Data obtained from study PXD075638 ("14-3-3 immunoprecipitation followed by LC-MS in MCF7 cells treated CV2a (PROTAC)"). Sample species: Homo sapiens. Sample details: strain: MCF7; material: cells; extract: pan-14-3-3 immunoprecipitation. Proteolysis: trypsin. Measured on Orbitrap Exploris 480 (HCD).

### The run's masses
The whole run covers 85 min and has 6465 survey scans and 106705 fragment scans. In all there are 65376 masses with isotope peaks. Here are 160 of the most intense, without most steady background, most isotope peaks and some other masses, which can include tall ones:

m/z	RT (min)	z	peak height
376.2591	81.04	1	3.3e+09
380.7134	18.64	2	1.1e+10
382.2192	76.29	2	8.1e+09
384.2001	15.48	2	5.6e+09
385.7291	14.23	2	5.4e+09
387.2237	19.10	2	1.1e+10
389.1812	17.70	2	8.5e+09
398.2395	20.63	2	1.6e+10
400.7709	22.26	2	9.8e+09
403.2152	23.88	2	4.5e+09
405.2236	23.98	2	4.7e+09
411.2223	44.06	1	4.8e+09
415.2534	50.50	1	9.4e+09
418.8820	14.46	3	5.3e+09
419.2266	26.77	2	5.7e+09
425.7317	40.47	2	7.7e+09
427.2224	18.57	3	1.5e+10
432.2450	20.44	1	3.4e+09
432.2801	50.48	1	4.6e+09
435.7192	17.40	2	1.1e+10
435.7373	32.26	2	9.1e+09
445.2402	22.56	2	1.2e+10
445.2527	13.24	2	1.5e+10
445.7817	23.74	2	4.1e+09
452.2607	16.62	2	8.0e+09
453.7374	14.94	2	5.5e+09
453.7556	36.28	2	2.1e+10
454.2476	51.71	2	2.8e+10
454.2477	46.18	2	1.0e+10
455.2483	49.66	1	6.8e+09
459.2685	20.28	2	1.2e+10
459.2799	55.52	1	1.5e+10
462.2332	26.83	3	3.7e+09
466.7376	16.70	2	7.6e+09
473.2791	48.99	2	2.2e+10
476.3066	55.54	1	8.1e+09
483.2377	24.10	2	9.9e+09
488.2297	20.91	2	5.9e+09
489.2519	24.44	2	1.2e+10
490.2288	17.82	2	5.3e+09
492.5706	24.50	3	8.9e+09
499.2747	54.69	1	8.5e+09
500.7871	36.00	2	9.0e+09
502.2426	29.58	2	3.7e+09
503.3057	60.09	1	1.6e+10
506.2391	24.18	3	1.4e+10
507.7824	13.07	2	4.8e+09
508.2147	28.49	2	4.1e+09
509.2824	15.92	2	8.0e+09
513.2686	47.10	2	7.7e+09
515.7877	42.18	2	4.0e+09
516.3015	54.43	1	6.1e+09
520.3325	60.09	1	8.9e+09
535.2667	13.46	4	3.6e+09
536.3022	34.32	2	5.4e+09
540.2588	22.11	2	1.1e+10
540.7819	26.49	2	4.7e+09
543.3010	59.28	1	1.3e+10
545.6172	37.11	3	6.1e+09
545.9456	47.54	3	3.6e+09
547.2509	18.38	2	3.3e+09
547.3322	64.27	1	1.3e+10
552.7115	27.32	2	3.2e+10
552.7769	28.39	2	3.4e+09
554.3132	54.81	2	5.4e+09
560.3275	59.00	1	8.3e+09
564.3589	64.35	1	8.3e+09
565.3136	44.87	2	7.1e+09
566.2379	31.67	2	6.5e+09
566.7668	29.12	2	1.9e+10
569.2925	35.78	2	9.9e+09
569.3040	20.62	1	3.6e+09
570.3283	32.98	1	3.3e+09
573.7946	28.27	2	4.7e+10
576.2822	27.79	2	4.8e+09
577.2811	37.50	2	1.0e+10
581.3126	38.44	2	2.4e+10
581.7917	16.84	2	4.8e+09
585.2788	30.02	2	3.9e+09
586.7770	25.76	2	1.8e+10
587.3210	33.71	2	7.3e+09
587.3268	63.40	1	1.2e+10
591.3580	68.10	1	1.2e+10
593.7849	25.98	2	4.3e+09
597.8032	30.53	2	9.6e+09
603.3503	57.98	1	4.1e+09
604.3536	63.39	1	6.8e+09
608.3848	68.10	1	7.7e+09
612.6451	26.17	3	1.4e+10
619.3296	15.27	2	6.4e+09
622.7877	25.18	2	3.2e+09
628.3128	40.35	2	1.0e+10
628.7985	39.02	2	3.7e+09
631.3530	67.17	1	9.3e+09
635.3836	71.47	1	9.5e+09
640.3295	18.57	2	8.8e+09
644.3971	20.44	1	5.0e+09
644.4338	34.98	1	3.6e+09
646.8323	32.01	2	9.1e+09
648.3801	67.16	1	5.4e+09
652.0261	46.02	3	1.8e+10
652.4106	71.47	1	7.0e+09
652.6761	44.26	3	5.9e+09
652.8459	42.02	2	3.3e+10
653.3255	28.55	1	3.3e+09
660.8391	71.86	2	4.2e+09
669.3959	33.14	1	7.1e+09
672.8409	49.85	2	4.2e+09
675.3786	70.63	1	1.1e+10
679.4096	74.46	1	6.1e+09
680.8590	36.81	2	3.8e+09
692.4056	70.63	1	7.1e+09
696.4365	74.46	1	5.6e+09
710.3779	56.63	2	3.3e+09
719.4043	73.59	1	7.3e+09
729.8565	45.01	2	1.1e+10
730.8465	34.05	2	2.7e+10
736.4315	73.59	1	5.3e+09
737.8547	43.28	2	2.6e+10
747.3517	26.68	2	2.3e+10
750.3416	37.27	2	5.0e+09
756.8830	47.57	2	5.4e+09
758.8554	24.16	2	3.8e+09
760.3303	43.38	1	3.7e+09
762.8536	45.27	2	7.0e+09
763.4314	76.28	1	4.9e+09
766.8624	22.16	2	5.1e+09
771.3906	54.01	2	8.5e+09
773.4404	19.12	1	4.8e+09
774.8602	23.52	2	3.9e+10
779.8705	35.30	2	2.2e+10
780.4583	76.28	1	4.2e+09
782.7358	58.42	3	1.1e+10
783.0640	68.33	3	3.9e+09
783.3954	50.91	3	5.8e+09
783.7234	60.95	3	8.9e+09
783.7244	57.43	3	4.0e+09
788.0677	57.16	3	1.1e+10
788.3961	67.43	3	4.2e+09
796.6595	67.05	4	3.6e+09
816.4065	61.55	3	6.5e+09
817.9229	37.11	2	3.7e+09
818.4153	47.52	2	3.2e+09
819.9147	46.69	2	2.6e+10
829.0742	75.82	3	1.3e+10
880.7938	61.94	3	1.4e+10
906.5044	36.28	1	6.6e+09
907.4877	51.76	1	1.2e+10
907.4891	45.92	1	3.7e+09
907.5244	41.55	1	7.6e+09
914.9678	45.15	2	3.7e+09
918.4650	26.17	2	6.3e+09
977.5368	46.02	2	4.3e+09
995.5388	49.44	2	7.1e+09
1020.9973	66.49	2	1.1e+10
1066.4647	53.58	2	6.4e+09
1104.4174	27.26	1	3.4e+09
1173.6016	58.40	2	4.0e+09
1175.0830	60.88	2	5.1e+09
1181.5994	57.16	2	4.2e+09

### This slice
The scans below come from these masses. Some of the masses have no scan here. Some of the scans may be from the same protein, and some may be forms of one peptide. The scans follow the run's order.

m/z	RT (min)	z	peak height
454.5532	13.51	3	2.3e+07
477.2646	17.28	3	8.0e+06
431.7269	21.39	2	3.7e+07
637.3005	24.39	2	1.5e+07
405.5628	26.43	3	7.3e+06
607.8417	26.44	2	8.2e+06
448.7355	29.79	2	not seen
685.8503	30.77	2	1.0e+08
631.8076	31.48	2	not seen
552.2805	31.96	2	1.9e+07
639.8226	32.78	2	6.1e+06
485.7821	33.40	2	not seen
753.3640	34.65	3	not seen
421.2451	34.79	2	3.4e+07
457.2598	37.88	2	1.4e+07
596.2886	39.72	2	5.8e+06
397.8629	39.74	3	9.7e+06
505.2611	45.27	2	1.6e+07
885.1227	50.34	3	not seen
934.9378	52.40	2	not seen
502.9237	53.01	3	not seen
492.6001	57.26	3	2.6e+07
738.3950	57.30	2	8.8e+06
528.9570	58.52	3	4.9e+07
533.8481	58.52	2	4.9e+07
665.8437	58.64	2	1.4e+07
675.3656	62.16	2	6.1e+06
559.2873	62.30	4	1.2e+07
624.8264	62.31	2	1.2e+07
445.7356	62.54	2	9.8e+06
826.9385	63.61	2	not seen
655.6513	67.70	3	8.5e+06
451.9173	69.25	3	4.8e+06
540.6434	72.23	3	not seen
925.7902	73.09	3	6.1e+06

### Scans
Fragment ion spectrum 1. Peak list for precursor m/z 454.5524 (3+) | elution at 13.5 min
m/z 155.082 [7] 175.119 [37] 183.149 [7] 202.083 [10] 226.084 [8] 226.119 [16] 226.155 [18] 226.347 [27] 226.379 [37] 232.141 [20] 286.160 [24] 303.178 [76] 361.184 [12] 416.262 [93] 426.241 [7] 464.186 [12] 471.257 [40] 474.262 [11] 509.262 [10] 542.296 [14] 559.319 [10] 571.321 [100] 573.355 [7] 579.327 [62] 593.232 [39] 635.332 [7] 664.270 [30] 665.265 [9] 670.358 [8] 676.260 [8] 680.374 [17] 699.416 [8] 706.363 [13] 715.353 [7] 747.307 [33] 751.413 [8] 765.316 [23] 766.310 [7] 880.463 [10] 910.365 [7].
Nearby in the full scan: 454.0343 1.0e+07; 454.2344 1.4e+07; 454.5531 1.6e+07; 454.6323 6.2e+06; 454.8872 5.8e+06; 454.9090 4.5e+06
Candidate sequences:
- ENTHEATYIQR: 99%
Source protein: Phosphatidylinositol 4-phosphate 3-kinase C2 domain-containing subunit beta (PIK3C2B, O00750)
Peak assignments: 175.119 [y1]; 303.178 [y2]; 416.262 [y3]; 579.327 [y4]; 680.374 [y5]; 751.413 [y6]; 880.463 [y7]; 509.262 [y8(2+)]; 226.084 [b2-H2O]; 464.186 [b4-H2O]; 593.232 [b5-H2O]; 664.270 [b6-H2O]; 765.316 [b7-H2O]; 766.310 [b7-NH3]

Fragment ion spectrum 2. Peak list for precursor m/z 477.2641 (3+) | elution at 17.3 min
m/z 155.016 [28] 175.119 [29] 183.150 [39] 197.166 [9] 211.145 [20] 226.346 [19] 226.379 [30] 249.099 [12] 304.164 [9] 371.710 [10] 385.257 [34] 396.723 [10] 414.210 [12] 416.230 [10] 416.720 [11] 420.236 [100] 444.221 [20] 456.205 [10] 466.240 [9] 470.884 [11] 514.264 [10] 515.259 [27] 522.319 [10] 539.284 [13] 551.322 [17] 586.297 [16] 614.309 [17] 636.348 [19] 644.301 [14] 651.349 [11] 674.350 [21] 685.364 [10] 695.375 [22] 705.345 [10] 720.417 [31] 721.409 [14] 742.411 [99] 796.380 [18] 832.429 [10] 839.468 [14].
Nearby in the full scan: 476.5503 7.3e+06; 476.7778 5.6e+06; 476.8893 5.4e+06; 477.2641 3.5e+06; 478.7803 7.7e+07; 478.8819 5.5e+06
Candidate sequences:
- KIQVEHGVTGSFK: 90%
Source protein: Phosphatidylinositol 4-phosphate 3-kinase C2 domain-containing subunit beta (PIK3C2B, O00750)
Peak assignments: 539.284 [y5]; 695.375 [y7]; 832.429 [y8]; 416.720 [y8(2+)]; 651.349 [y12(2+)]; 396.723 [b7(2+)]; 586.297 [y11-NH3(2+)]
Further peaks fit a co-eluting peptide: SRAEAESM[Oxidation]YQIK, charge 3, m/z 476.90; its peaks: 444.221 [b4]; 515.259 [b5]; 551.322 [y4]; 644.301 [b6]

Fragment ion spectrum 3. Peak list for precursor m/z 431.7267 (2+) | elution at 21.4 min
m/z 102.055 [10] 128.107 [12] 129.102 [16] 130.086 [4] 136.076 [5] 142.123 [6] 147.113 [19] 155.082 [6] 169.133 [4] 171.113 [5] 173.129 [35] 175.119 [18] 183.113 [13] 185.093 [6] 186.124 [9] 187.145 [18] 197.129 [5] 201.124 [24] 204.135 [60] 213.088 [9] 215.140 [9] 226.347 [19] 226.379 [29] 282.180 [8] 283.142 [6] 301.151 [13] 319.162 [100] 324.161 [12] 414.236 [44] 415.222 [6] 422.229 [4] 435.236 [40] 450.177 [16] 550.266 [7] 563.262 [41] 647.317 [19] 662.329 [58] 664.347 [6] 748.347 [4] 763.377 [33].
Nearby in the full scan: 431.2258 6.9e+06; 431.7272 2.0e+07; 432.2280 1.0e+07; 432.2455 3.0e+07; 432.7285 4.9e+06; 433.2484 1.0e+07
Candidate sequences:
- VTVLC[Carbamidomethyl]DR: 99%
Source protein: Phosphatidylinositol 4-phosphate 3-kinase C2 domain-containing subunit beta (PIK3C2B, O00750)
Peak assignments: 175.119 [y1]; 450.177 [y3]; 563.262 [y4]; 662.329 [y5]; 763.377 [y6]; 201.124 [b2]; 183.113 [b2-H2O]; 282.180 [b3-H2O]; 173.129 [a2]

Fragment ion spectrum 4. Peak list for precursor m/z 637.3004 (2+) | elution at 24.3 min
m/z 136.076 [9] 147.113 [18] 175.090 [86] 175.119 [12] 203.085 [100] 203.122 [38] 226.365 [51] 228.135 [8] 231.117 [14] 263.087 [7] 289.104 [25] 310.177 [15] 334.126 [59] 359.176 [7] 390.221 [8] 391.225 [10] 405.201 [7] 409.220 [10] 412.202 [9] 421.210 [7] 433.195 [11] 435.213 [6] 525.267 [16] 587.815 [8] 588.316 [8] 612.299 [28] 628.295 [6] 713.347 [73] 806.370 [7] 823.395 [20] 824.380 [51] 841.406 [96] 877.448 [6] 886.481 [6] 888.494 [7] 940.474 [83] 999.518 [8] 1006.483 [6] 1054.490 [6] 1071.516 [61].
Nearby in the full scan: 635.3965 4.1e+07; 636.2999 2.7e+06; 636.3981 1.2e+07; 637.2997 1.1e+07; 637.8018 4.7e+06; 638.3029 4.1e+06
Candidate sequences:
- AMMVQTSSQYK: 99%
Source protein: Tyrosine-protein phosphatase non-receptor type 3 (PTPN3, P26045)
Peak assignments: 147.113 [y1]; 310.177 [y2]; 525.267 [y4]; 612.299 [y5]; 713.347 [y6]; 841.406 [y7]; 421.210 [y7(2+)]; 940.474 [y8]; 1071.516 [y9]; 203.085 [b2]; 334.126 [b3]; 433.195 [b4]; 823.395 [y7-H2O]; 824.380 [y7-NH3]; 412.202 [y7-H2O(2+)]; 1054.490 [y9-NH3]; 175.090 [a2]; 405.201 [a4]; 628.295 [prec-H2O(2+)]; 203.122 [internal MV-CO]; 228.135 [internal VQ]; 231.117 [internal MV]; 263.087 [internal MM]; 359.176 [internal MVQ]; 136.076 [immonium Y]

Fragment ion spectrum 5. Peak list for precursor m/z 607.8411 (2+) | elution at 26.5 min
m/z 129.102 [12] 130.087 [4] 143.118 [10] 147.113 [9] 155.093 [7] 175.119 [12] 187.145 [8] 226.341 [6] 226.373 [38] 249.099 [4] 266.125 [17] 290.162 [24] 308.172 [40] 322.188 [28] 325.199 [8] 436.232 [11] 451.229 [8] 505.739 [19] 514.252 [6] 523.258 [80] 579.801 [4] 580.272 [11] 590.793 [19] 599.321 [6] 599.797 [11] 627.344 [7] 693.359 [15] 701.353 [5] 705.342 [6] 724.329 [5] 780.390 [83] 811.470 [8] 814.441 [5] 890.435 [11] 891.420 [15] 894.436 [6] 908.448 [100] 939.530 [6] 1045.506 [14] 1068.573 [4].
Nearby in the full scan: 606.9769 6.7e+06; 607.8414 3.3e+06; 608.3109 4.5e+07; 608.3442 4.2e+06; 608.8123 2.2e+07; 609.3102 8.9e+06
Candidate sequences:
- LRELDLAQEK: 90%
Source protein: Phosphatidylinositol 4-phosphate 3-kinase C2 domain-containing subunit beta (PIK3C2B, O00750)
Peak assignments: 147.113 [y1]; 627.344 [b5]; 811.470 [b7]; 939.530 [b8]; 1068.573 [b9]; 129.102 [y1-H2O]; 130.087 [y1-NH3]
Further peaks fit a co-eluting peptide: GLHQSIEEFR, charge 2, m/z 608.31; its peaks: 175.119 [y1]; 308.172 [b3]; 322.188 [y2]; 436.232 [b4]; 451.229 [y3]; 580.272 [y4]; 693.359 [y5]; 780.390 [y6]; 894.436 [b8]; 908.448 [y7]; 1045.506 [y8]

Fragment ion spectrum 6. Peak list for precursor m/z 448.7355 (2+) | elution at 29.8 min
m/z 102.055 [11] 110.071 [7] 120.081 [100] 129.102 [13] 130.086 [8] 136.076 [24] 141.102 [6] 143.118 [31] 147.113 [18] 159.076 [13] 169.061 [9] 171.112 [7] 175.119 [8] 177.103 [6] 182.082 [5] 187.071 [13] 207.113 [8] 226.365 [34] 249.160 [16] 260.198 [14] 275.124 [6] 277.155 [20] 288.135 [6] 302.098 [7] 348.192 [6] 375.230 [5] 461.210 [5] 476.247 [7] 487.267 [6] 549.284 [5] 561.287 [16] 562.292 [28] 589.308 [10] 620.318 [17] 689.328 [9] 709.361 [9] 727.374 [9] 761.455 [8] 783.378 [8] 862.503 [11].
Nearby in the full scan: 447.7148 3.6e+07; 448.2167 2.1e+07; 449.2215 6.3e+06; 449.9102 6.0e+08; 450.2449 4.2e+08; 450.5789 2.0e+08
Candidate sequences:
- LYALC[Carbamidomethyl]TR: 98%
Source protein: Metal transporter CNNM4 (CNNM4, Q6P4Q7)
Peak assignments: 175.119 [y1]; 549.284 [y4]; 620.318 [y5]; 783.378 [y6]; 277.155 [b2]; 348.192 [b3]; 249.160 [a2]; 136.076 [immonium Y]

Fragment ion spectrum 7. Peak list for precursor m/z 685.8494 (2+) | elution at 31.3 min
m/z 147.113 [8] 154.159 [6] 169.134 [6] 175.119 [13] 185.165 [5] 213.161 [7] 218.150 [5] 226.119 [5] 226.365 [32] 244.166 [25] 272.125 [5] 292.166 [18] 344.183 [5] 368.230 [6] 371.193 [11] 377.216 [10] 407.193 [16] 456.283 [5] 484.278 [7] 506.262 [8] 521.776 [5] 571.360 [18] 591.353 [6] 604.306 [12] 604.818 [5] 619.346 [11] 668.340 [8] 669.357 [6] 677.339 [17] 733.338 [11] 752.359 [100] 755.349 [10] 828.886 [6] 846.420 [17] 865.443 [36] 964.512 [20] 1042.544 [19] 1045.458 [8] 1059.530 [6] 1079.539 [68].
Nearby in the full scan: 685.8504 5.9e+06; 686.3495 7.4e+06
Candidate sequences:
- YKDVLPYDTTR: 99%
Source protein: Tyrosine-protein phosphatase non-receptor type 3 (PTPN3, P26045)
Peak assignments: 175.119 [y1]; 377.216 [y3]; 752.359 [y6]; 865.443 [y7]; 964.512 [y8]; 1079.539 [y9]; 292.166 [b2]; 407.193 [b3]; 506.262 [b4]; 619.346 [b5]; 591.353 [a5]; 677.339 [prec-NH3(2+)]; 185.165 [internal VL-CO]; 213.161 [internal VL]; 456.283 [internal KDVL]

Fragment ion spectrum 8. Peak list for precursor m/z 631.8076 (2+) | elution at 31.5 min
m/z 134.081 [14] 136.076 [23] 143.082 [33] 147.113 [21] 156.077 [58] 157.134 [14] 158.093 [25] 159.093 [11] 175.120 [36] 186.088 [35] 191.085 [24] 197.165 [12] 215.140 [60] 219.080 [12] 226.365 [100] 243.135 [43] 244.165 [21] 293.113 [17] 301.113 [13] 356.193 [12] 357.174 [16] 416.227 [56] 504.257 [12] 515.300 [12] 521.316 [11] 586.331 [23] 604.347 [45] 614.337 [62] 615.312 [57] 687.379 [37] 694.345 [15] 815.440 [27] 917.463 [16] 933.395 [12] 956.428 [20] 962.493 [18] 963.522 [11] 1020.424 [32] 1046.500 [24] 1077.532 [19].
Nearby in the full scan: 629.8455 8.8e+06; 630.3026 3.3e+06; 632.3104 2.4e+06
Candidate sequences:
- NADFQTAVPGSR: 99%
Source protein: Phosphatidylinositol 4-phosphate 3-kinase C2 domain-containing subunit beta (PIK3C2B, O00750)
Peak assignments: 175.120 [y1]; 416.227 [y4]; 515.300 [y5]; 586.331 [y6]; 687.379 [y7]; 815.440 [y8]; 1077.532 [y10]; 186.088 [b2]; 301.113 [b3]; 158.093 [a2]

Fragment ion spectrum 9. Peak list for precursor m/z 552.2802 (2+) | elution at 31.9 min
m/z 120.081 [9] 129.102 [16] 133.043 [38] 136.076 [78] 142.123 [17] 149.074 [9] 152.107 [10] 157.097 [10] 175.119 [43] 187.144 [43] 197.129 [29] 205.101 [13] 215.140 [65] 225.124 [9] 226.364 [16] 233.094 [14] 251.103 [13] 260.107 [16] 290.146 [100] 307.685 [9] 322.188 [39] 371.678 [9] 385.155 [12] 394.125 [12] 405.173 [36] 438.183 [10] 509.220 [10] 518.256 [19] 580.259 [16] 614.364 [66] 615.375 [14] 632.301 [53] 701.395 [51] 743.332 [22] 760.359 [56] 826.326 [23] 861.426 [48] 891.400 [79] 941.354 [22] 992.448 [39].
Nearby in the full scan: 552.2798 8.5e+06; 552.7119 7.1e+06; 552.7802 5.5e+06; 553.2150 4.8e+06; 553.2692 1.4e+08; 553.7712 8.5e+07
Candidate sequences:
- ELC[Carbamidomethyl]SPLQTR: 99%
Source protein: Phosphatidylinositol 4-phosphate 3-kinase C2 domain-containing subunit beta (PIK3C2B, O00750)
Peak assignments: 175.119 [y1]; 614.364 [y5]; 307.685 [y5(2+)]; 701.395 [y6]; 861.426 [y7]; 225.124 [b2-H2O]; 385.155 [b3-H2O]; 215.140 [a2]; 133.043 [immonium C(cam)]
Further peaks fit a co-eluting peptide: YDDMAAC[Carbamidomethyl]MK, charge 2, m/z 552.71; its peaks: 394.125 [b3]; 438.183 [y3]; 509.220 [y4]; 580.259 [y5]; 826.326 [y7]; 941.354 [y8]

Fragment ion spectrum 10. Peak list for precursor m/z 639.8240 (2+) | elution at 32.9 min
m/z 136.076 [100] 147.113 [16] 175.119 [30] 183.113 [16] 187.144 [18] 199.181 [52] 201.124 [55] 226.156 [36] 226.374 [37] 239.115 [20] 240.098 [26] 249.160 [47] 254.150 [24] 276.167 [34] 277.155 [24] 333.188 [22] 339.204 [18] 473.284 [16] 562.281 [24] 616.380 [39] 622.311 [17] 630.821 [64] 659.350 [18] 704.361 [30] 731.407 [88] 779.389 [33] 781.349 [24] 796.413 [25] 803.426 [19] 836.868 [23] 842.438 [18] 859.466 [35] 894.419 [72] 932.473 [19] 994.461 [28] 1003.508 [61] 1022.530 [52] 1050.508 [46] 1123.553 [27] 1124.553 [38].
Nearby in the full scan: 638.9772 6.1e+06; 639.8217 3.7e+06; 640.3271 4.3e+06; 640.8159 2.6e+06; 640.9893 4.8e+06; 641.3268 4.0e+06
Candidate sequences:
- QQYQN[Deamidated]GLLASR: 99%
Source protein: Metal transporter CNNM4 (CNNM4, Q6P4Q7)
Peak assignments: 175.119 [y1]; 333.188 [y3]; 616.380 [y6]; 731.407 [y7]; 859.466 [y8]; 1022.530 [y9]; 842.438 [y8-NH3]; 239.115 [b2-H2O]; 240.098 [b2-NH3]; 630.821 [prec-H2O(2+)]; 136.076 [immonium Y]

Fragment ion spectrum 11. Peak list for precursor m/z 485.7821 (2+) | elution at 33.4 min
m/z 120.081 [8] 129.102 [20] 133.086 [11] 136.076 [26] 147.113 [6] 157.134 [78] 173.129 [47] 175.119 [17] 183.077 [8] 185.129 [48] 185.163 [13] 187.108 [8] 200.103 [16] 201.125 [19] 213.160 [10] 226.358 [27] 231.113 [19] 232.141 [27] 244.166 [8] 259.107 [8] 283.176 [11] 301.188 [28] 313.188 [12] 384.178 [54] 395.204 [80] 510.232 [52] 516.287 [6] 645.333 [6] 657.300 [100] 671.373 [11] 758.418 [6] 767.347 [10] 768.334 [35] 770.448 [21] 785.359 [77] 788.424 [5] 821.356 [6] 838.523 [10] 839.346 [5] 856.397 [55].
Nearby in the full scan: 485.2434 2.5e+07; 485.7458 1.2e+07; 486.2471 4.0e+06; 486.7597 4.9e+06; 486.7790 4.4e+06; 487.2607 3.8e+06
Candidate sequences:
- SLVEQLPGK: 70%
Source protein: Phosphatidylinositol 4-phosphate 3-kinase C2 domain-containing subunit beta (PIK3C2B, O00750), if the peptide is right
Peak assignments: 147.113 [y1]; 301.188 [y3]; 671.373 [y6]; 770.448 [y7]; 201.125 [b2]; 129.102 [y1-H2O]; 187.108 [y2-NH3]; 283.176 [y3-H2O]; 173.129 [a2]

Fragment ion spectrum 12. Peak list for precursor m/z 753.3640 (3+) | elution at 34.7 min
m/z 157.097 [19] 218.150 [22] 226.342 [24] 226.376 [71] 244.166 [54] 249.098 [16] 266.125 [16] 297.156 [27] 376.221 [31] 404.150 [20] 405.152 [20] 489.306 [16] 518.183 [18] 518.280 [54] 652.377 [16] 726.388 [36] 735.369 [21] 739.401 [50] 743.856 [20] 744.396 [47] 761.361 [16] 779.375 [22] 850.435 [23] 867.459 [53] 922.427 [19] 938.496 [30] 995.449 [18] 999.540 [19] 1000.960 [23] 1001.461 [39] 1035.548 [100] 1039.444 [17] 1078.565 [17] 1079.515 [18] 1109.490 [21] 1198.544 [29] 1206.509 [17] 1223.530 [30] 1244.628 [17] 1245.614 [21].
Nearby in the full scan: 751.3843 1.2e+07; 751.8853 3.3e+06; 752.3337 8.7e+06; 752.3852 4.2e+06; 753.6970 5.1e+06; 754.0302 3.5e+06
Candidate sequences:
- SPHQESLSENNPAQSYLTQK: 99%
Source protein: Tyrosine-protein phosphatase non-receptor type 3 (PTPN3, P26045)
Peak assignments: 376.221 [y3]; 489.306 [y4]; 652.377 [y5]; 739.401 [y6]; 867.459 [y7]; 938.496 [y8]; 1035.548 [y9]; 518.280 [y9(2+)]; 779.375 [b7]; 995.449 [b9]; 1109.490 [b10]; 1223.530 [b11]; 850.435 [y7-NH3]; 1245.614 [y11-H2O]; 761.361 [b7-H2O]; 1206.509 [b11-NH3]; 157.097 [a2]; 266.125 [internal HQ]; 297.156 [internal PAQ]

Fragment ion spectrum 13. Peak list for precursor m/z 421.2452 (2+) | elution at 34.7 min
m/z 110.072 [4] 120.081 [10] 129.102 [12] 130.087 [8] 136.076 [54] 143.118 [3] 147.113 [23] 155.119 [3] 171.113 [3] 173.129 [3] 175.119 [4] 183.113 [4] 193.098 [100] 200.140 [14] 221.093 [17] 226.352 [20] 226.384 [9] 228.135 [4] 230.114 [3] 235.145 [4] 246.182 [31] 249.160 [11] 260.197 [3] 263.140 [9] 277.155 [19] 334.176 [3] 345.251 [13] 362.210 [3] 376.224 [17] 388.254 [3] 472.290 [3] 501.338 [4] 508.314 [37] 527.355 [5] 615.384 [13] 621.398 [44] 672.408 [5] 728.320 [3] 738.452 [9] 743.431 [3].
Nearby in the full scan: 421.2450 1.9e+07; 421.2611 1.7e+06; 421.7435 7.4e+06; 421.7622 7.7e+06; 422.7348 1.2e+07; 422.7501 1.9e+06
Candidate sequences:
- GYIYVVK: 99%
Source protein: Phosphatidylinositol 4-phosphate 3-kinase C2 domain-containing subunit beta (PIK3C2B, O00750)
Peak assignments: 147.113 [y1]; 246.182 [y2]; 345.251 [y3]; 508.314 [y4]; 621.398 [y5]; 221.093 [b2]; 334.176 [b3]; 129.102 [y1-H2O]; 130.087 [y1-NH3]; 193.098 [a2]; 235.145 [internal YV-CO]; 249.160 [internal YI-CO]; 263.140 [internal YV]; 277.155 [internal YI]; 362.210 [internal YVV]; 376.224 [internal IYV]; 136.076 [immonium Y]

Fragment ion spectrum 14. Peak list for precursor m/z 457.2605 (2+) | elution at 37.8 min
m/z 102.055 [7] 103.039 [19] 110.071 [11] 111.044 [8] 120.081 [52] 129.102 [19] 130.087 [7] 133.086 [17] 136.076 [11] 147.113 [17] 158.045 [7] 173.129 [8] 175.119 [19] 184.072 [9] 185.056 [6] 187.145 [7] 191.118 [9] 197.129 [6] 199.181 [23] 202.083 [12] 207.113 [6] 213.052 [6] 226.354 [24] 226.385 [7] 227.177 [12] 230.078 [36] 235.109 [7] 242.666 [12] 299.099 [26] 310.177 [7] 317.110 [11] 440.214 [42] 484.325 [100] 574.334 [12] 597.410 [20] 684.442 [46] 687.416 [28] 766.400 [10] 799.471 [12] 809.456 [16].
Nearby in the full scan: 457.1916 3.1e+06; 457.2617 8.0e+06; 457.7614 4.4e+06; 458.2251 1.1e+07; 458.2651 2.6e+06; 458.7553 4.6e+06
Candidate sequences:
- NDSLPVLR: 99%
Source protein: Isoform 5 of Mitochondrial fission factor (MFF, Q9GZY8-5)
Peak assignments: 175.119 [y1]; 484.325 [y4]; 242.666 [y4(2+)]; 597.410 [y5]; 684.442 [y6]; 799.471 [y7]; 230.078 [b2]; 317.110 [b3]; 213.052 [b2-NH3]; 299.099 [b3-H2O]; 202.083 [a2]; 197.129 [internal PV]

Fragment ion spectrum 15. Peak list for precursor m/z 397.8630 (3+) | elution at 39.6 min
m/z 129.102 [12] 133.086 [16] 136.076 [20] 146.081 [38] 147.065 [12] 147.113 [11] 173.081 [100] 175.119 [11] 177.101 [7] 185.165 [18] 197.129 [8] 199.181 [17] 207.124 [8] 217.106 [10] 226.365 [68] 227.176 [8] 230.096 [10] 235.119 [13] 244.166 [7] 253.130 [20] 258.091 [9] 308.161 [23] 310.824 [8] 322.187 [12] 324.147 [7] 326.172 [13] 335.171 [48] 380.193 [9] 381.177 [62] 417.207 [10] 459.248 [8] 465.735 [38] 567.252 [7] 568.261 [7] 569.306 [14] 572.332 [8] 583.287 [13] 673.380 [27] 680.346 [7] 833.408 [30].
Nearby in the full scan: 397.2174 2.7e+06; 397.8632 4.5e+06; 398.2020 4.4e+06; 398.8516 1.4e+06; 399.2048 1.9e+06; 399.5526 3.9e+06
Candidate sequences:
- GGFPC[Carbamidomethyl]TLHFR: 99%
Source protein: Tyrosine-protein phosphatase non-receptor type 3 (PTPN3, P26045)
Peak assignments: 175.119 [y1]; 322.187 [y2]; 459.248 [y3]; 572.332 [y4]; 673.380 [y5]; 833.408 [y6]; 417.207 [y6(2+)]; 465.735 [y7(2+)]; 310.824 [y7(3+)]

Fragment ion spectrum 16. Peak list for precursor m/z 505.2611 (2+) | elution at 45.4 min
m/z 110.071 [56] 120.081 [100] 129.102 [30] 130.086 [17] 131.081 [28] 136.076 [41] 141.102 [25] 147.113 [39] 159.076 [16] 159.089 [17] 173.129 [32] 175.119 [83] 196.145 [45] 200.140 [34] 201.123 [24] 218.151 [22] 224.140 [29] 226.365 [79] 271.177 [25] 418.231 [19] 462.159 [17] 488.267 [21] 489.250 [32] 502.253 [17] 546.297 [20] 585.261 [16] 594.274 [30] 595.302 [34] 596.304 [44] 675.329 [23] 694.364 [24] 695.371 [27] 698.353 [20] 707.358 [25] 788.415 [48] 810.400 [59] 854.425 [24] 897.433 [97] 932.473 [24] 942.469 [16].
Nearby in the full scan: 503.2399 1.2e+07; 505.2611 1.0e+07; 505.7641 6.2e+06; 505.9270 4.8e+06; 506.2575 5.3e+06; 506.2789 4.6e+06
Candidate sequences:
- ISDVFLC[Carbamidomethyl]R: 99%
Source protein: Phosphatidylinositol 4-phosphate 3-kinase C2 domain-containing subunit beta (PIK3C2B, O00750)
Peak assignments: 175.119 [y1]; 595.302 [y4]; 694.364 [y5]; 201.123 [b2]; 173.129 [a2]; 120.081 [immonium F]

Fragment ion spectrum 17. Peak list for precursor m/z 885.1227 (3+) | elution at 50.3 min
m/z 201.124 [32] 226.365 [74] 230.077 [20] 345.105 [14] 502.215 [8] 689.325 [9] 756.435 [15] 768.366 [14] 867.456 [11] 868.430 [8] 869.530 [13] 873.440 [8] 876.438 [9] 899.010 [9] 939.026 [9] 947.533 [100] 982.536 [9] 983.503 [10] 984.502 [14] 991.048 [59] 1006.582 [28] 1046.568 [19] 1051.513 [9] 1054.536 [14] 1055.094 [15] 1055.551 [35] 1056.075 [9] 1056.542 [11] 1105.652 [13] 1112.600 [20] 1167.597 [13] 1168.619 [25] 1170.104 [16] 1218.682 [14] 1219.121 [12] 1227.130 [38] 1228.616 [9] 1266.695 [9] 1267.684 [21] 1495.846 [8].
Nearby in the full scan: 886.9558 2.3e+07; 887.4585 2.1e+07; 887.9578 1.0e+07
Candidate sequences:
- TVNDDQSPSTLNYLVHLQERPVK: 99%
Source protein: Phosphatidylinositol 4-phosphate 3-kinase C2 domain-containing subunit beta (PIK3C2B, O00750)
Peak assignments: 756.435 [y6]; 869.530 [y7]; 1006.582 [y8]; 1105.652 [y9]; 1495.846 [y12]; 899.010 [y15(2+)]; 947.533 [y16(2+)]; 991.048 [y17(2+)]; 1055.094 [y18(2+)]; 1112.600 [y19(2+)]; 1170.104 [y20(2+)]; 1227.130 [y21(2+)]; 201.124 [b2]; 939.026 [y16-NH3(2+)]; 982.536 [y17-NH3(2+)]; 1046.568 [y18-NH3(2+)]; 230.077 [internal ND]; 345.105 [internal NDD]

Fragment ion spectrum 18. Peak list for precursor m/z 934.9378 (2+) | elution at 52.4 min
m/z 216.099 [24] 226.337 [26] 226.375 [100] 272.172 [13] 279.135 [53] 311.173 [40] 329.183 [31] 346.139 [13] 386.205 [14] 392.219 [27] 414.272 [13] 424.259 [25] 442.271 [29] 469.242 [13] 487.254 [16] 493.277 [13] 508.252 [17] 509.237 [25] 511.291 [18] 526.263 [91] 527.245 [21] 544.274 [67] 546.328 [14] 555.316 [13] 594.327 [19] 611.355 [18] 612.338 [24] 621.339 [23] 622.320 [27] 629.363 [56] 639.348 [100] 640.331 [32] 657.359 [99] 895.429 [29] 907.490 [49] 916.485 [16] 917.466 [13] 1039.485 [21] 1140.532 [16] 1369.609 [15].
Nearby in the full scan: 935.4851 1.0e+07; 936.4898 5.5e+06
Candidate sequences:
- LLGSENDTGSPDFYTPR: 90%
Source protein: FERM domain-containing protein 4A (FRMD4A, Q9P2Q2)
Peak assignments: 272.172 [y2]; 895.429 [y7]; 1039.485 [y9]; 1140.532 [y10]; 1369.609 [y12]

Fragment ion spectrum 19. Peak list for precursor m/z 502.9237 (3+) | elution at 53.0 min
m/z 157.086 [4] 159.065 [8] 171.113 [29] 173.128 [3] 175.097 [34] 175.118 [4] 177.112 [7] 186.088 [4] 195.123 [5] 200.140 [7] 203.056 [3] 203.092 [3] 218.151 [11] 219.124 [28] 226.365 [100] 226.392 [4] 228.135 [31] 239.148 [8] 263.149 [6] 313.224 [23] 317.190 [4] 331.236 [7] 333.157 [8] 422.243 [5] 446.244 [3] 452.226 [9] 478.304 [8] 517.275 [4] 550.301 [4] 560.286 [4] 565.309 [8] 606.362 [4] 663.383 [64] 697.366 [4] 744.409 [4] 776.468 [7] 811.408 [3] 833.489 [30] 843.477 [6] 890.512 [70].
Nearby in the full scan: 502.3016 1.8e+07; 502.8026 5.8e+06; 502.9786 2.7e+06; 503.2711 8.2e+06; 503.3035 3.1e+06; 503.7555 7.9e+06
Candidate sequences:
- EHIVAFNMLNYR: 90%
Source protein: Tyrosine-protein phosphatase non-receptor type 3 (PTPN3, P26045)
Peak assignments: 175.118 [y1]; 452.226 [y3]; 565.309 [y4]; 550.301 [b5]; 697.366 [b6]; 811.408 [b7]

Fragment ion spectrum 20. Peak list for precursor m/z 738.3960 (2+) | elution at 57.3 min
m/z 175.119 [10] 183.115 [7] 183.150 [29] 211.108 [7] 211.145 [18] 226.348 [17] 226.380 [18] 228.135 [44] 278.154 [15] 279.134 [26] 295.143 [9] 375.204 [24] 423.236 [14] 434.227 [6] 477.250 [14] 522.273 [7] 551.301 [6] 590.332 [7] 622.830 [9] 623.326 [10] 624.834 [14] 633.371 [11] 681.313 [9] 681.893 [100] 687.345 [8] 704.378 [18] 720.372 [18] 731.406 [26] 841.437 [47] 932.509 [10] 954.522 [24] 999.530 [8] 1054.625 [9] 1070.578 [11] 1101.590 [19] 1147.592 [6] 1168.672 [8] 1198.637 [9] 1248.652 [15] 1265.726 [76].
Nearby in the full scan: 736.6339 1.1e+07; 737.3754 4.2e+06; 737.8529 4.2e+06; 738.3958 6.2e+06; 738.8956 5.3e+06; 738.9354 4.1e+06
Candidate sequences:
- LNFFIHNLAQMK: 99%
Source protein: Phosphatidylinositol 4-phosphate 3-kinase C2 domain-containing subunit beta (PIK3C2B, O00750)
Peak assignments: 278.154 [y2]; 477.250 [y4]; 590.332 [y5]; 704.378 [y6]; 841.437 [y7]; 954.522 [y8]; 1101.590 [y9]; 551.301 [y9(2+)]; 1248.652 [y10]; 624.834 [y10(2+)]; 228.135 [b2]; 375.204 [b3]; 522.273 [b4]; 1070.578 [b9]; 1198.637 [b10]; 687.345 [y6-NH3]; 211.108 [b2-NH3]
Further peaks fit a co-eluting peptide: LPPGGPLLPSASLTR, charge 2, m/z 738.43; its peaks: 175.119 [y1]; 211.145 [b2]; 731.406 [y7]; 1054.625 [y10]; 1168.672 [y12]; 1265.726 [y13]

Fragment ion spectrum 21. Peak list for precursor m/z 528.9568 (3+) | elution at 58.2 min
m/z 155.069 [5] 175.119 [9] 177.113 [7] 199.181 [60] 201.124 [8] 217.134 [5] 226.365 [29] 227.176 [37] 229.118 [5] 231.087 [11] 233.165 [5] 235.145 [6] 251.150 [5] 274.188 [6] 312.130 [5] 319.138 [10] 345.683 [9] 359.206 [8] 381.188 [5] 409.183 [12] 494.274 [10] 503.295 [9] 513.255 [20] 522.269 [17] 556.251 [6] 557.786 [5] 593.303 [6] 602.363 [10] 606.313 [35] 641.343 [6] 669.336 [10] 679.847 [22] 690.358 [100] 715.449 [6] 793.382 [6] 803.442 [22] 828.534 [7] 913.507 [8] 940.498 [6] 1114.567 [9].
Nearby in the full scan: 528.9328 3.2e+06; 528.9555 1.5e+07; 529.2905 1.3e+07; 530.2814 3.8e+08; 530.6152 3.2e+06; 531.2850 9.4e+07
Candidate sequences:
- LLFPSSHLPSFPSR: 99%
Source protein: Phosphatidylinositol 4-phosphate 3-kinase C2 domain-containing subunit beta (PIK3C2B, O00750)
Peak assignments: 175.119 [y1]; 359.206 [y3]; 593.303 [y5]; 690.358 [y6]; 345.683 [y6(2+)]; 803.442 [y7]; 940.498 [y8]; 1114.567 [y10]; 557.786 [y10(2+)]; 606.313 [y11(2+)]; 679.847 [y12(2+)]; 227.176 [b2]; 199.181 [a2]; 251.150 [internal HL]; 312.130 [internal SSH]; 409.183 [internal PSSH]; 522.269 [internal PSSHL]

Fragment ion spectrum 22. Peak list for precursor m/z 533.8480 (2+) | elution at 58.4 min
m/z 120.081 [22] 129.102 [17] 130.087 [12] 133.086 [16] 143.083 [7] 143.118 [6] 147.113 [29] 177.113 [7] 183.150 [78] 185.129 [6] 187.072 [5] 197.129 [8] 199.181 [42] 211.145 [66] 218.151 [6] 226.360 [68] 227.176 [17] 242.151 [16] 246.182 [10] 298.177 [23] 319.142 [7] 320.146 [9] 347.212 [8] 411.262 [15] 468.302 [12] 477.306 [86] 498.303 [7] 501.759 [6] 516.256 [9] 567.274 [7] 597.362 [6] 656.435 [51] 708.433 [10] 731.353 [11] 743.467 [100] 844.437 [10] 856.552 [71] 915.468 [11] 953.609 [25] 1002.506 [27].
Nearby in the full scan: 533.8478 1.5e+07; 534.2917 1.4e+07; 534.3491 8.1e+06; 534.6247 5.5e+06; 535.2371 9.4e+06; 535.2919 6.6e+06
Candidate sequences:
- LPLSPSLLVK: 99%
Source protein: Phosphatidylinositol 4-phosphate 3-kinase C2 domain-containing subunit beta (PIK3C2B, O00750)
Peak assignments: 147.113 [y1]; 246.182 [y2]; 656.435 [y6]; 743.467 [y7]; 856.552 [y8]; 953.609 [y9]; 477.306 [y9(2+)]; 211.145 [b2]; 411.262 [b4]; 708.433 [b7]; 129.102 [y1-H2O]; 130.087 [y1-NH3]; 468.302 [y9-H2O(2+)]; 183.150 [a2]; 298.177 [internal PLS]
Further peaks fit a co-eluting peptide: LLAAVMSALC[Carbamidomethyl]HTSVK, charge 3, m/z 534.29; its peaks: 227.176 [b2]; 731.353 [y6]; 844.437 [y7]; 915.468 [y8]; 1002.506 [y9]

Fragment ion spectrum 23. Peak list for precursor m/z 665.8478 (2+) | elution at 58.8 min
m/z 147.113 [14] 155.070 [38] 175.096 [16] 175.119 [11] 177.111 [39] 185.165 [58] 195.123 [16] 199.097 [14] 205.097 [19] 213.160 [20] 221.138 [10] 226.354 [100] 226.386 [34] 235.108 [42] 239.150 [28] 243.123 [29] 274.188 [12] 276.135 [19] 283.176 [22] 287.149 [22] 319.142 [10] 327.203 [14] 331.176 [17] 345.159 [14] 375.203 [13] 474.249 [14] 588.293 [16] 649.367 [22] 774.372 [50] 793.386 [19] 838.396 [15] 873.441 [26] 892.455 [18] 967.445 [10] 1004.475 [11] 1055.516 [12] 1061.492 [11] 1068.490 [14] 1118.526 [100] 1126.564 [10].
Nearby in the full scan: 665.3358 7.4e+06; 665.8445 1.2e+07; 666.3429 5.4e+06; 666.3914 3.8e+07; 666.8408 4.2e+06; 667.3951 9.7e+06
Candidate sequences:
- VIGGMVWNPAMR: 90%
Source protein: Tyrosine-protein phosphatase non-receptor type 3 (PTPN3, P26045)
Peak assignments: 175.119 [y1]; 474.249 [y4]; 588.293 [y5]; 774.372 [y6]; 873.441 [y7]; 1004.475 [y8]; 1061.492 [y9]; 1118.526 [y10]; 213.160 [b2]; 327.203 [b4]; 185.165 [a2]; 345.159 [internal GGMV]

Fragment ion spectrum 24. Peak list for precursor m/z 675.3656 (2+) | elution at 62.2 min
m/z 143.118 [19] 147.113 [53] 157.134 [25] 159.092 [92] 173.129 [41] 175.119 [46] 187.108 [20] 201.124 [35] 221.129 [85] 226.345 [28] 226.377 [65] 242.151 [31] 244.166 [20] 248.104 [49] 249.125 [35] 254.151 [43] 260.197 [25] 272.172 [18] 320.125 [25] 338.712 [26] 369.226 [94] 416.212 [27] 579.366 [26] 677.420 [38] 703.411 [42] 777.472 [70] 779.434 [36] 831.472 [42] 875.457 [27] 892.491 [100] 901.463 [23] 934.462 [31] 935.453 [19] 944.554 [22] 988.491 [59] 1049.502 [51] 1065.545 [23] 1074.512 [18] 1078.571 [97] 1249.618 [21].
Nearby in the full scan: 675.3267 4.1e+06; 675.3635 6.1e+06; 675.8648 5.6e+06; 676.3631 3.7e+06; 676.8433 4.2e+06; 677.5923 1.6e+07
Candidate sequences:
- ASIWDTPPLPPR: 99%
Source protein: Phosphatidylinositol 4-phosphate 3-kinase C2 domain-containing subunit beta (PIK3C2B, O00750)
Peak assignments: 175.119 [y1]; 272.172 [y2]; 369.226 [y3]; 579.366 [y5]; 338.712 [y6(2+)]; 777.472 [y7]; 892.491 [y8]; 1078.571 [b10]; 875.457 [y8-NH3]; 254.151 [b3-H2O]; 244.166 [a3]; 159.092 [immonium W]

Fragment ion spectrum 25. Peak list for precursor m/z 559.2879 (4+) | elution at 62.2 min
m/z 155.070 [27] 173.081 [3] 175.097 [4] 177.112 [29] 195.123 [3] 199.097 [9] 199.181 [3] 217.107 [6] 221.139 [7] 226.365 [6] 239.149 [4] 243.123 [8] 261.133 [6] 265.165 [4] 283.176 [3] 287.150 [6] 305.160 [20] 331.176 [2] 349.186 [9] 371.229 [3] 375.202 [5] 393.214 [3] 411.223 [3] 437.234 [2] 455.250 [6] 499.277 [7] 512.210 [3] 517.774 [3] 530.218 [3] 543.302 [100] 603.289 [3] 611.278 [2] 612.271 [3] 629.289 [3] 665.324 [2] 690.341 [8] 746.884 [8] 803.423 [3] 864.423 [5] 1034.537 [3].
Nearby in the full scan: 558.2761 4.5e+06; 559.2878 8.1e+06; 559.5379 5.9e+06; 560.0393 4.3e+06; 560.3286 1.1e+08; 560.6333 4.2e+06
Candidate sequences:
- QDTGQVLLDMVHNHLGVTEK: 90%
Source protein: Tyrosine-protein phosphatase non-receptor type 3 (PTPN3, P26045)
Peak assignments: 1034.537 [y9]; 517.774 [y9(2+)]; 690.341 [y12(2+)]; 746.884 [y13(2+)]; 803.423 [y14(2+)]; 530.218 [b5]; 629.289 [b6]; 512.210 [b5-H2O]; 611.278 [b6-H2O]

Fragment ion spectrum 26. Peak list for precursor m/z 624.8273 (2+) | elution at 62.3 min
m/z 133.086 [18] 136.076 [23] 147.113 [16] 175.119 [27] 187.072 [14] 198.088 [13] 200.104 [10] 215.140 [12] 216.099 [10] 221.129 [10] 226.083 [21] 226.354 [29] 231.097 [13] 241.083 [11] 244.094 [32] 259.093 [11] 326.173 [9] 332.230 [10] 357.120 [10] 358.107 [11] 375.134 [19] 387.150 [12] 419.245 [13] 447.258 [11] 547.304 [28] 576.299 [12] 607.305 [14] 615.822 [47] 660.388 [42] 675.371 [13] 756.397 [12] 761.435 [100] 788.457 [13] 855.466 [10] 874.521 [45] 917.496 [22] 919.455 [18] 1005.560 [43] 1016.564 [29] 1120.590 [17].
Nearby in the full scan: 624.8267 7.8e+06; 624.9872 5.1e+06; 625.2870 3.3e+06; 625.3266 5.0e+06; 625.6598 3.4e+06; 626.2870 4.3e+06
Candidate sequences:
- QDMLTLQMIR: 98%
Source protein: Phosphatidylinositol 4-phosphate 3-kinase C2 domain-containing subunit beta (PIK3C2B, O00750) (or a close relative)
Peak assignments: 175.119 [y1]; 419.245 [y3]; 547.304 [y4]; 660.388 [y5]; 761.435 [y6]; 874.521 [y7]; 1005.560 [y8]; 1120.590 [y9]; 244.094 [b2]; 375.134 [b3]; 226.083 [b2-H2O]; 357.120 [b3-H2O]; 358.107 [b3-NH3]; 216.099 [a2]; 615.822 [prec-H2O(2+)]; 215.140 [internal LT]

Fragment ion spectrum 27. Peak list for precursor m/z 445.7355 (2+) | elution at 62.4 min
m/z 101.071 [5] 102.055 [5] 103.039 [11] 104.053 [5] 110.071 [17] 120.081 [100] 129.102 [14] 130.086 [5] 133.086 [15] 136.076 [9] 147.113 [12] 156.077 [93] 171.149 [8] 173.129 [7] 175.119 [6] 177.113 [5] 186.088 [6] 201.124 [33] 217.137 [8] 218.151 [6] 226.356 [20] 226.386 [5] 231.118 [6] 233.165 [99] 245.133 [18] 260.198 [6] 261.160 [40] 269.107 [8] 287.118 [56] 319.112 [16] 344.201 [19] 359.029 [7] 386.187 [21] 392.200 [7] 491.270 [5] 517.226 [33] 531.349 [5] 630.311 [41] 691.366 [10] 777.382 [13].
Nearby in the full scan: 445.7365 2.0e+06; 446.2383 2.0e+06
Candidate sequences:
- LFIMVMH: 99%
Source protein: Phosphatidylinositol 4-phosphate 3-kinase C2 domain-containing subunit beta (PIK3C2B, O00750) (or a close relative)
Peak assignments: 156.077 [y1]; 287.118 [y2]; 386.187 [y3]; 517.226 [y4]; 630.311 [y5]; 777.382 [y6]; 261.160 [b2]; 269.107 [y2-H2O]; 233.165 [a2]; 217.137 [internal IM-CO]; 231.118 [internal MV]; 245.133 [internal IM]; 344.201 [internal IMV]; 392.200 [internal FIM]; 491.270 [internal FIMV]; 104.053 [immonium M]; 110.071 [immonium H]; 120.081 [immonium F]

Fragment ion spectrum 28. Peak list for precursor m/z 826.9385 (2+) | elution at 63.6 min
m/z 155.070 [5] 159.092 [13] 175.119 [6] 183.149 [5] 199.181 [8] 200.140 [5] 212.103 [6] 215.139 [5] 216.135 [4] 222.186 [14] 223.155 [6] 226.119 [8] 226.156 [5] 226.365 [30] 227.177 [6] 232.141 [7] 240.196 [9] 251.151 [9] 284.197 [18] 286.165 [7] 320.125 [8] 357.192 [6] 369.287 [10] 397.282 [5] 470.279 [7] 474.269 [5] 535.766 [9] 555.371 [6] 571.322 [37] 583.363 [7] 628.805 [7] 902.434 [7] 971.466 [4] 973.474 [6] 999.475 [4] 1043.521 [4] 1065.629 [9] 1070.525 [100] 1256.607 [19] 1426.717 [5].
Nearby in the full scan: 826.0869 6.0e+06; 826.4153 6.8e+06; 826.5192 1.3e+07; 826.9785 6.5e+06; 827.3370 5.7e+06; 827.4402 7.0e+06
Candidate sequences:
- LLGLWPATQENPSAR: 99%
Source protein: Phosphatidylinositol 4-phosphate 3-kinase C2 domain-containing subunit beta (PIK3C2B, O00750)
Peak assignments: 175.119 [y1]; 902.434 [y8]; 973.474 [y9]; 1070.525 [y10]; 535.766 [y10(2+)]; 1256.607 [y11]; 628.805 [y11(2+)]; 1426.717 [y13]; 227.177 [b2]; 284.197 [b3]; 397.282 [b4]; 583.363 [b5]; 199.181 [a2]; 369.287 [a4]; 555.371 [a5]; 212.103 [internal NP]; 357.192 [internal GLW]; 470.279 [internal LGLW]; 159.092 [immonium W]

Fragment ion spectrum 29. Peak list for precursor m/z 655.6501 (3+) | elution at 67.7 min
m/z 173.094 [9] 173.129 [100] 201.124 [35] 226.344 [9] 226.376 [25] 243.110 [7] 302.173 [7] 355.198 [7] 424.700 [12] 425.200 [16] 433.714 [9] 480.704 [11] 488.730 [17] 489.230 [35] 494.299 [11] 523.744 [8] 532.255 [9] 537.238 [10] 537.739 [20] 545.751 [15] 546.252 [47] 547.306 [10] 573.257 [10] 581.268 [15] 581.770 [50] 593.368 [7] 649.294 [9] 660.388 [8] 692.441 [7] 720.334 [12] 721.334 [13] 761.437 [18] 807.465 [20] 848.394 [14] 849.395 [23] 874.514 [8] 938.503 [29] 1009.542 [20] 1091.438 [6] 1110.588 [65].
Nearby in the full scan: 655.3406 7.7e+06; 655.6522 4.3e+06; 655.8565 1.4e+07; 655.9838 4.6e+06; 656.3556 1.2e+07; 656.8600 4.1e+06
Compared with scan 26, this peptide measures about 716.29 Da heavier. The peaks in common include scan 26's y4, y5, y6 and y7. Shifted by that mass: that scan's b3 to 1091.438 (b9 here).
Candidate sequences:
- C[Carbamidomethyl]GDDLRQDMLTLQMIR: 90%
Source protein: Phosphatidylinositol 4-phosphate 3-kinase C2 domain-containing subunit beta (PIK3C2B, O00750)
Peak assignments: 547.306 [y4]; 660.388 [y5]; 761.437 [y6]; 874.514 [y7]; 480.704 [b8(2+)]; 1091.438 [b9]
Further peaks fit a co-eluting peptide: TVTAMDVVYALK, charge 2, m/z 655.86; its peaks: 201.124 [b2]; 302.173 [b3]; 494.299 [y4]; 593.368 [y5]; 692.441 [y6]; 807.465 [y7]; 938.503 [y8]; 1009.542 [y9]; 1110.588 [y10]

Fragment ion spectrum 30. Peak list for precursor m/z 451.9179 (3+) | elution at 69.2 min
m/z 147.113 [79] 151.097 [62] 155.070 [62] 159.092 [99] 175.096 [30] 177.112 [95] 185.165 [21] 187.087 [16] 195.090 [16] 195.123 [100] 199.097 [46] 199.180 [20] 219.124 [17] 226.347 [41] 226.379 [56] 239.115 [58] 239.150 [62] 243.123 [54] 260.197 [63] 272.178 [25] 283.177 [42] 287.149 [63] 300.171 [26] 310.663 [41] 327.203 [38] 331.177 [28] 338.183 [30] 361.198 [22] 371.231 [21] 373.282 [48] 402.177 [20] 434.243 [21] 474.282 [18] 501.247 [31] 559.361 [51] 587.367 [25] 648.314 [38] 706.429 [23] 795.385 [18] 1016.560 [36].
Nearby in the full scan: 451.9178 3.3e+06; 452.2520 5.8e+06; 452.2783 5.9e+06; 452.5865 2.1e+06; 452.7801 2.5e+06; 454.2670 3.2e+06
Candidate sequences:
- VTHYFFWLLK: 99%
Source protein: Phosphatidylinositol 4-phosphate 3-kinase C2 domain-containing subunit beta (PIK3C2B, O00750)
Peak assignments: 147.113 [y1]; 260.197 [y2]; 373.282 [y3]; 559.361 [y4]; 706.429 [y5]; 1016.560 [y7]; 338.183 [b3]; 501.247 [b4]; 648.314 [b5]; 795.385 [b6]; 402.177 [internal THY]; 159.092 [immonium W]

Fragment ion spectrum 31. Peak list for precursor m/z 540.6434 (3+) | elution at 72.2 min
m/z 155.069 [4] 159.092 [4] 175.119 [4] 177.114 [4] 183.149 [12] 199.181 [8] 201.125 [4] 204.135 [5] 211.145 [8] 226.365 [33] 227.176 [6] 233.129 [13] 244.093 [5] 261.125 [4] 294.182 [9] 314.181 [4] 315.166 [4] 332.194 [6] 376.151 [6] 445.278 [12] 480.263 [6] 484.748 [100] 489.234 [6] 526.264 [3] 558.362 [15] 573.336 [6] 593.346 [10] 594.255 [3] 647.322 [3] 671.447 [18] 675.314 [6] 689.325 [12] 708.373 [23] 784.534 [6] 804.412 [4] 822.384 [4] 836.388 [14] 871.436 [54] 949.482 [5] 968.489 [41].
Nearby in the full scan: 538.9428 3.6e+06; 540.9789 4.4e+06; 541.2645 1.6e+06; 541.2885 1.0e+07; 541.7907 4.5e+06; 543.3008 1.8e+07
Candidate sequences:
- NKPADYFILILQGK: 99%
Source protein: Metal transporter CNNM4 (CNNM4, Q6P4Q7)
Peak assignments: 204.135 [y2]; 332.194 [y3]; 445.278 [y4]; 558.362 [y5]; 671.447 [y6]; 784.534 [y7]; 526.264 [b5]; 689.325 [b6]; 836.388 [b7]; 949.482 [b8]; 314.181 [y3-H2O]; 315.166 [y3-NH3]; 594.255 [internal PADYF]
Further peaks fit a co-eluting peptide: LPYDLWFK, charge 2, m/z 541.29; its peaks: 211.145 [b2]; 294.182 [y2]; 480.263 [y3]; 489.234 [b4]; 593.346 [y4]; 708.373 [y5]; 871.436 [y6]; 968.489 [y7]

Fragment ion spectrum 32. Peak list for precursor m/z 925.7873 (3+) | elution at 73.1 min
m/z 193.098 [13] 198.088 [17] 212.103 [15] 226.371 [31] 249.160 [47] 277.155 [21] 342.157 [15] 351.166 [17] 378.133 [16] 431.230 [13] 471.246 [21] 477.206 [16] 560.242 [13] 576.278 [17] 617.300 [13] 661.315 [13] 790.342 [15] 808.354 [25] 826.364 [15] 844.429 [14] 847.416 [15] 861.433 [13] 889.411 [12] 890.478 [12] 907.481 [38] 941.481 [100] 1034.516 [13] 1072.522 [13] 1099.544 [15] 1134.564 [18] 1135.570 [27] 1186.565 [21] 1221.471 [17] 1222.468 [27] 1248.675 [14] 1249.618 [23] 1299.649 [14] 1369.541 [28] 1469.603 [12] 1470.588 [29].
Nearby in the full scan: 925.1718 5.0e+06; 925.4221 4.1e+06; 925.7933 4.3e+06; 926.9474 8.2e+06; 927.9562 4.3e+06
Candidate sequences:
- YIATQGPLPHTC[Carbamidomethyl]AQFWQ[Deamidated]VVWDQK picked at isotope +1: 15%
- YIATQGPLPHTC[Carbamidomethyl]AQ[Deamidated]FWQVVWDQK picked at isotope +1: 15%
Source protein: Tyrosine-protein phosphatase non-receptor type 3 (PTPN3, P26045), if the peptide is right
Peak assignments (first sequence): 576.278 [y4]; 1099.544 [y18(2+)]; 1249.618 [y21(2+)]; 277.155 [b2]; 1072.522 [y8-NH3]; 431.230 [b4-H2O]; 617.300 [b6-NH3]; 661.315 [b12-H2O(2+)]; 249.160 [a2]

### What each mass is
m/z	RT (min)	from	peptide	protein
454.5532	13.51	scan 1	ENTHEATYIQR	PIK3C2B
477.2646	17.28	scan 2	KIQVEHGVTGSFK	PIK3C2B
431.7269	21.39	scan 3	VTVLC[Carbamidomethyl]DR	PIK3C2B
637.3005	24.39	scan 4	AMMVQTSSQYK	PTPN3
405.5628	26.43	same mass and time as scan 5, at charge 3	LRELDLAQEK	PIK3C2B
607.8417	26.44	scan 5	LRELDLAQEK	PIK3C2B
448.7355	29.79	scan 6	LYALC[Carbamidomethyl]TR	CNNM4
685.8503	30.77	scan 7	YKDVLPYDTTR	PTPN3
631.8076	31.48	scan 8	NADFQTAVPGSR	PIK3C2B
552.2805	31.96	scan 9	ELC[Carbamidomethyl]SPLQTR	PIK3C2B
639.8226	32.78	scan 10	QQYQN[Deamidated]GLLASR	CNNM4
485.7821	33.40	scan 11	SLVEQLPGK (uncertain)	PIK3C2B, if the peptide is right
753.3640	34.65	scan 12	SPHQESLSENNPAQSYLTQK	PTPN3
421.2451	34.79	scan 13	GYIYVVK	PIK3C2B
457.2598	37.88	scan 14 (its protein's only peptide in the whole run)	NDSLPVLR	MFF (rests on one peptide)
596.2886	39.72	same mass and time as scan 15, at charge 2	GGFPC[Carbamidomethyl]TLHFR	PTPN3
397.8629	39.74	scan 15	GGFPC[Carbamidomethyl]TLHFR	PTPN3
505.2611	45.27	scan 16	ISDVFLC[Carbamidomethyl]R	PIK3C2B
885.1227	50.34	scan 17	TVNDDQSPSTLNYLVHLQERPVK	PIK3C2B
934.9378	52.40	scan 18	LLGSENDTGSPDFYTPR	FRMD4A
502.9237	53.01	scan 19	EHIVAFNMLNYR	PTPN3
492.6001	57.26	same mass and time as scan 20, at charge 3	LNFFIHNLAQMK	PIK3C2B
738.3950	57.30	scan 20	LNFFIHNLAQMK	PIK3C2B
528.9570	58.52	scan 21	LLFPSSHLPSFPSR	PIK3C2B
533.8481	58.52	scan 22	LPLSPSLLVK	PIK3C2B
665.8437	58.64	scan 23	VIGGMVWNPAMR	PTPN3
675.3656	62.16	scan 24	ASIWDTPPLPPR	PIK3C2B
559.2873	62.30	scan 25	QDTGQVLLDMVHNHLGVTEK	PTPN3
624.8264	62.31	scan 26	QDMLTLQMIR	PIK3C2B (or a close relative)
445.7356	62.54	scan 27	LFIMVMH	PIK3C2B (or a close relative)
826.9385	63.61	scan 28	LLGLWPATQENPSAR	PIK3C2B
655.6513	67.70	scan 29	C[Carbamidomethyl]GDDLRQDMLTLQMIR	PIK3C2B
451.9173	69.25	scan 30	VTHYFFWLLK	PIK3C2B
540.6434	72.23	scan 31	NKPADYFILILQGK	CNNM4
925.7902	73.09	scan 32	YIATQGPLPHTC[Carbamidomethyl]AQFWQ[Deamidated]VVWDQK picked at isotope +1 (only a guess)	PTPN3, if the peptide is right

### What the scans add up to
- Scans 1, 2, 3, 5, 8, 9, 13, 16, 17, 20, 21, 22, 24, 26, 27, 28, 29 and 30: 18 peptides of Phosphatidylinositol 4-phosphate 3-kinase C2 domain-containing subunit beta (PIK3C2B, O00750). These scans cover residues 163-174, 380-386, 474-496, 605-616, 664-672, 753-767, 950-959, 1038-1047, 1084-1099, 1140-1152, 1331-1342, 1367-1374, 1384-1390, 1394-1404, 1418-1431, 1519-1525 and 1611-1620 of its 1634 residues. 2 of the peptides could also come from a close relative. Scan 11 may belong here too.
- Scans 4, 7, 12, 15, 19, 23 and 25: 7 peptides of Tyrosine-protein phosphatase non-receptor type 3 (PTPN3, P26045). These scans cover residues 48-67, 97-106, 281-292, 344-355, 434-453, 676-686 and 882-892 of its 913 residues. Scan 32 may belong here too.
- Scans 6, 10 and 31: 3 peptides of Metal transporter CNNM4 (CNNM4, Q6P4Q7). These scans cover residues 147-153, 606-619 and 714-724 of its 775 residues.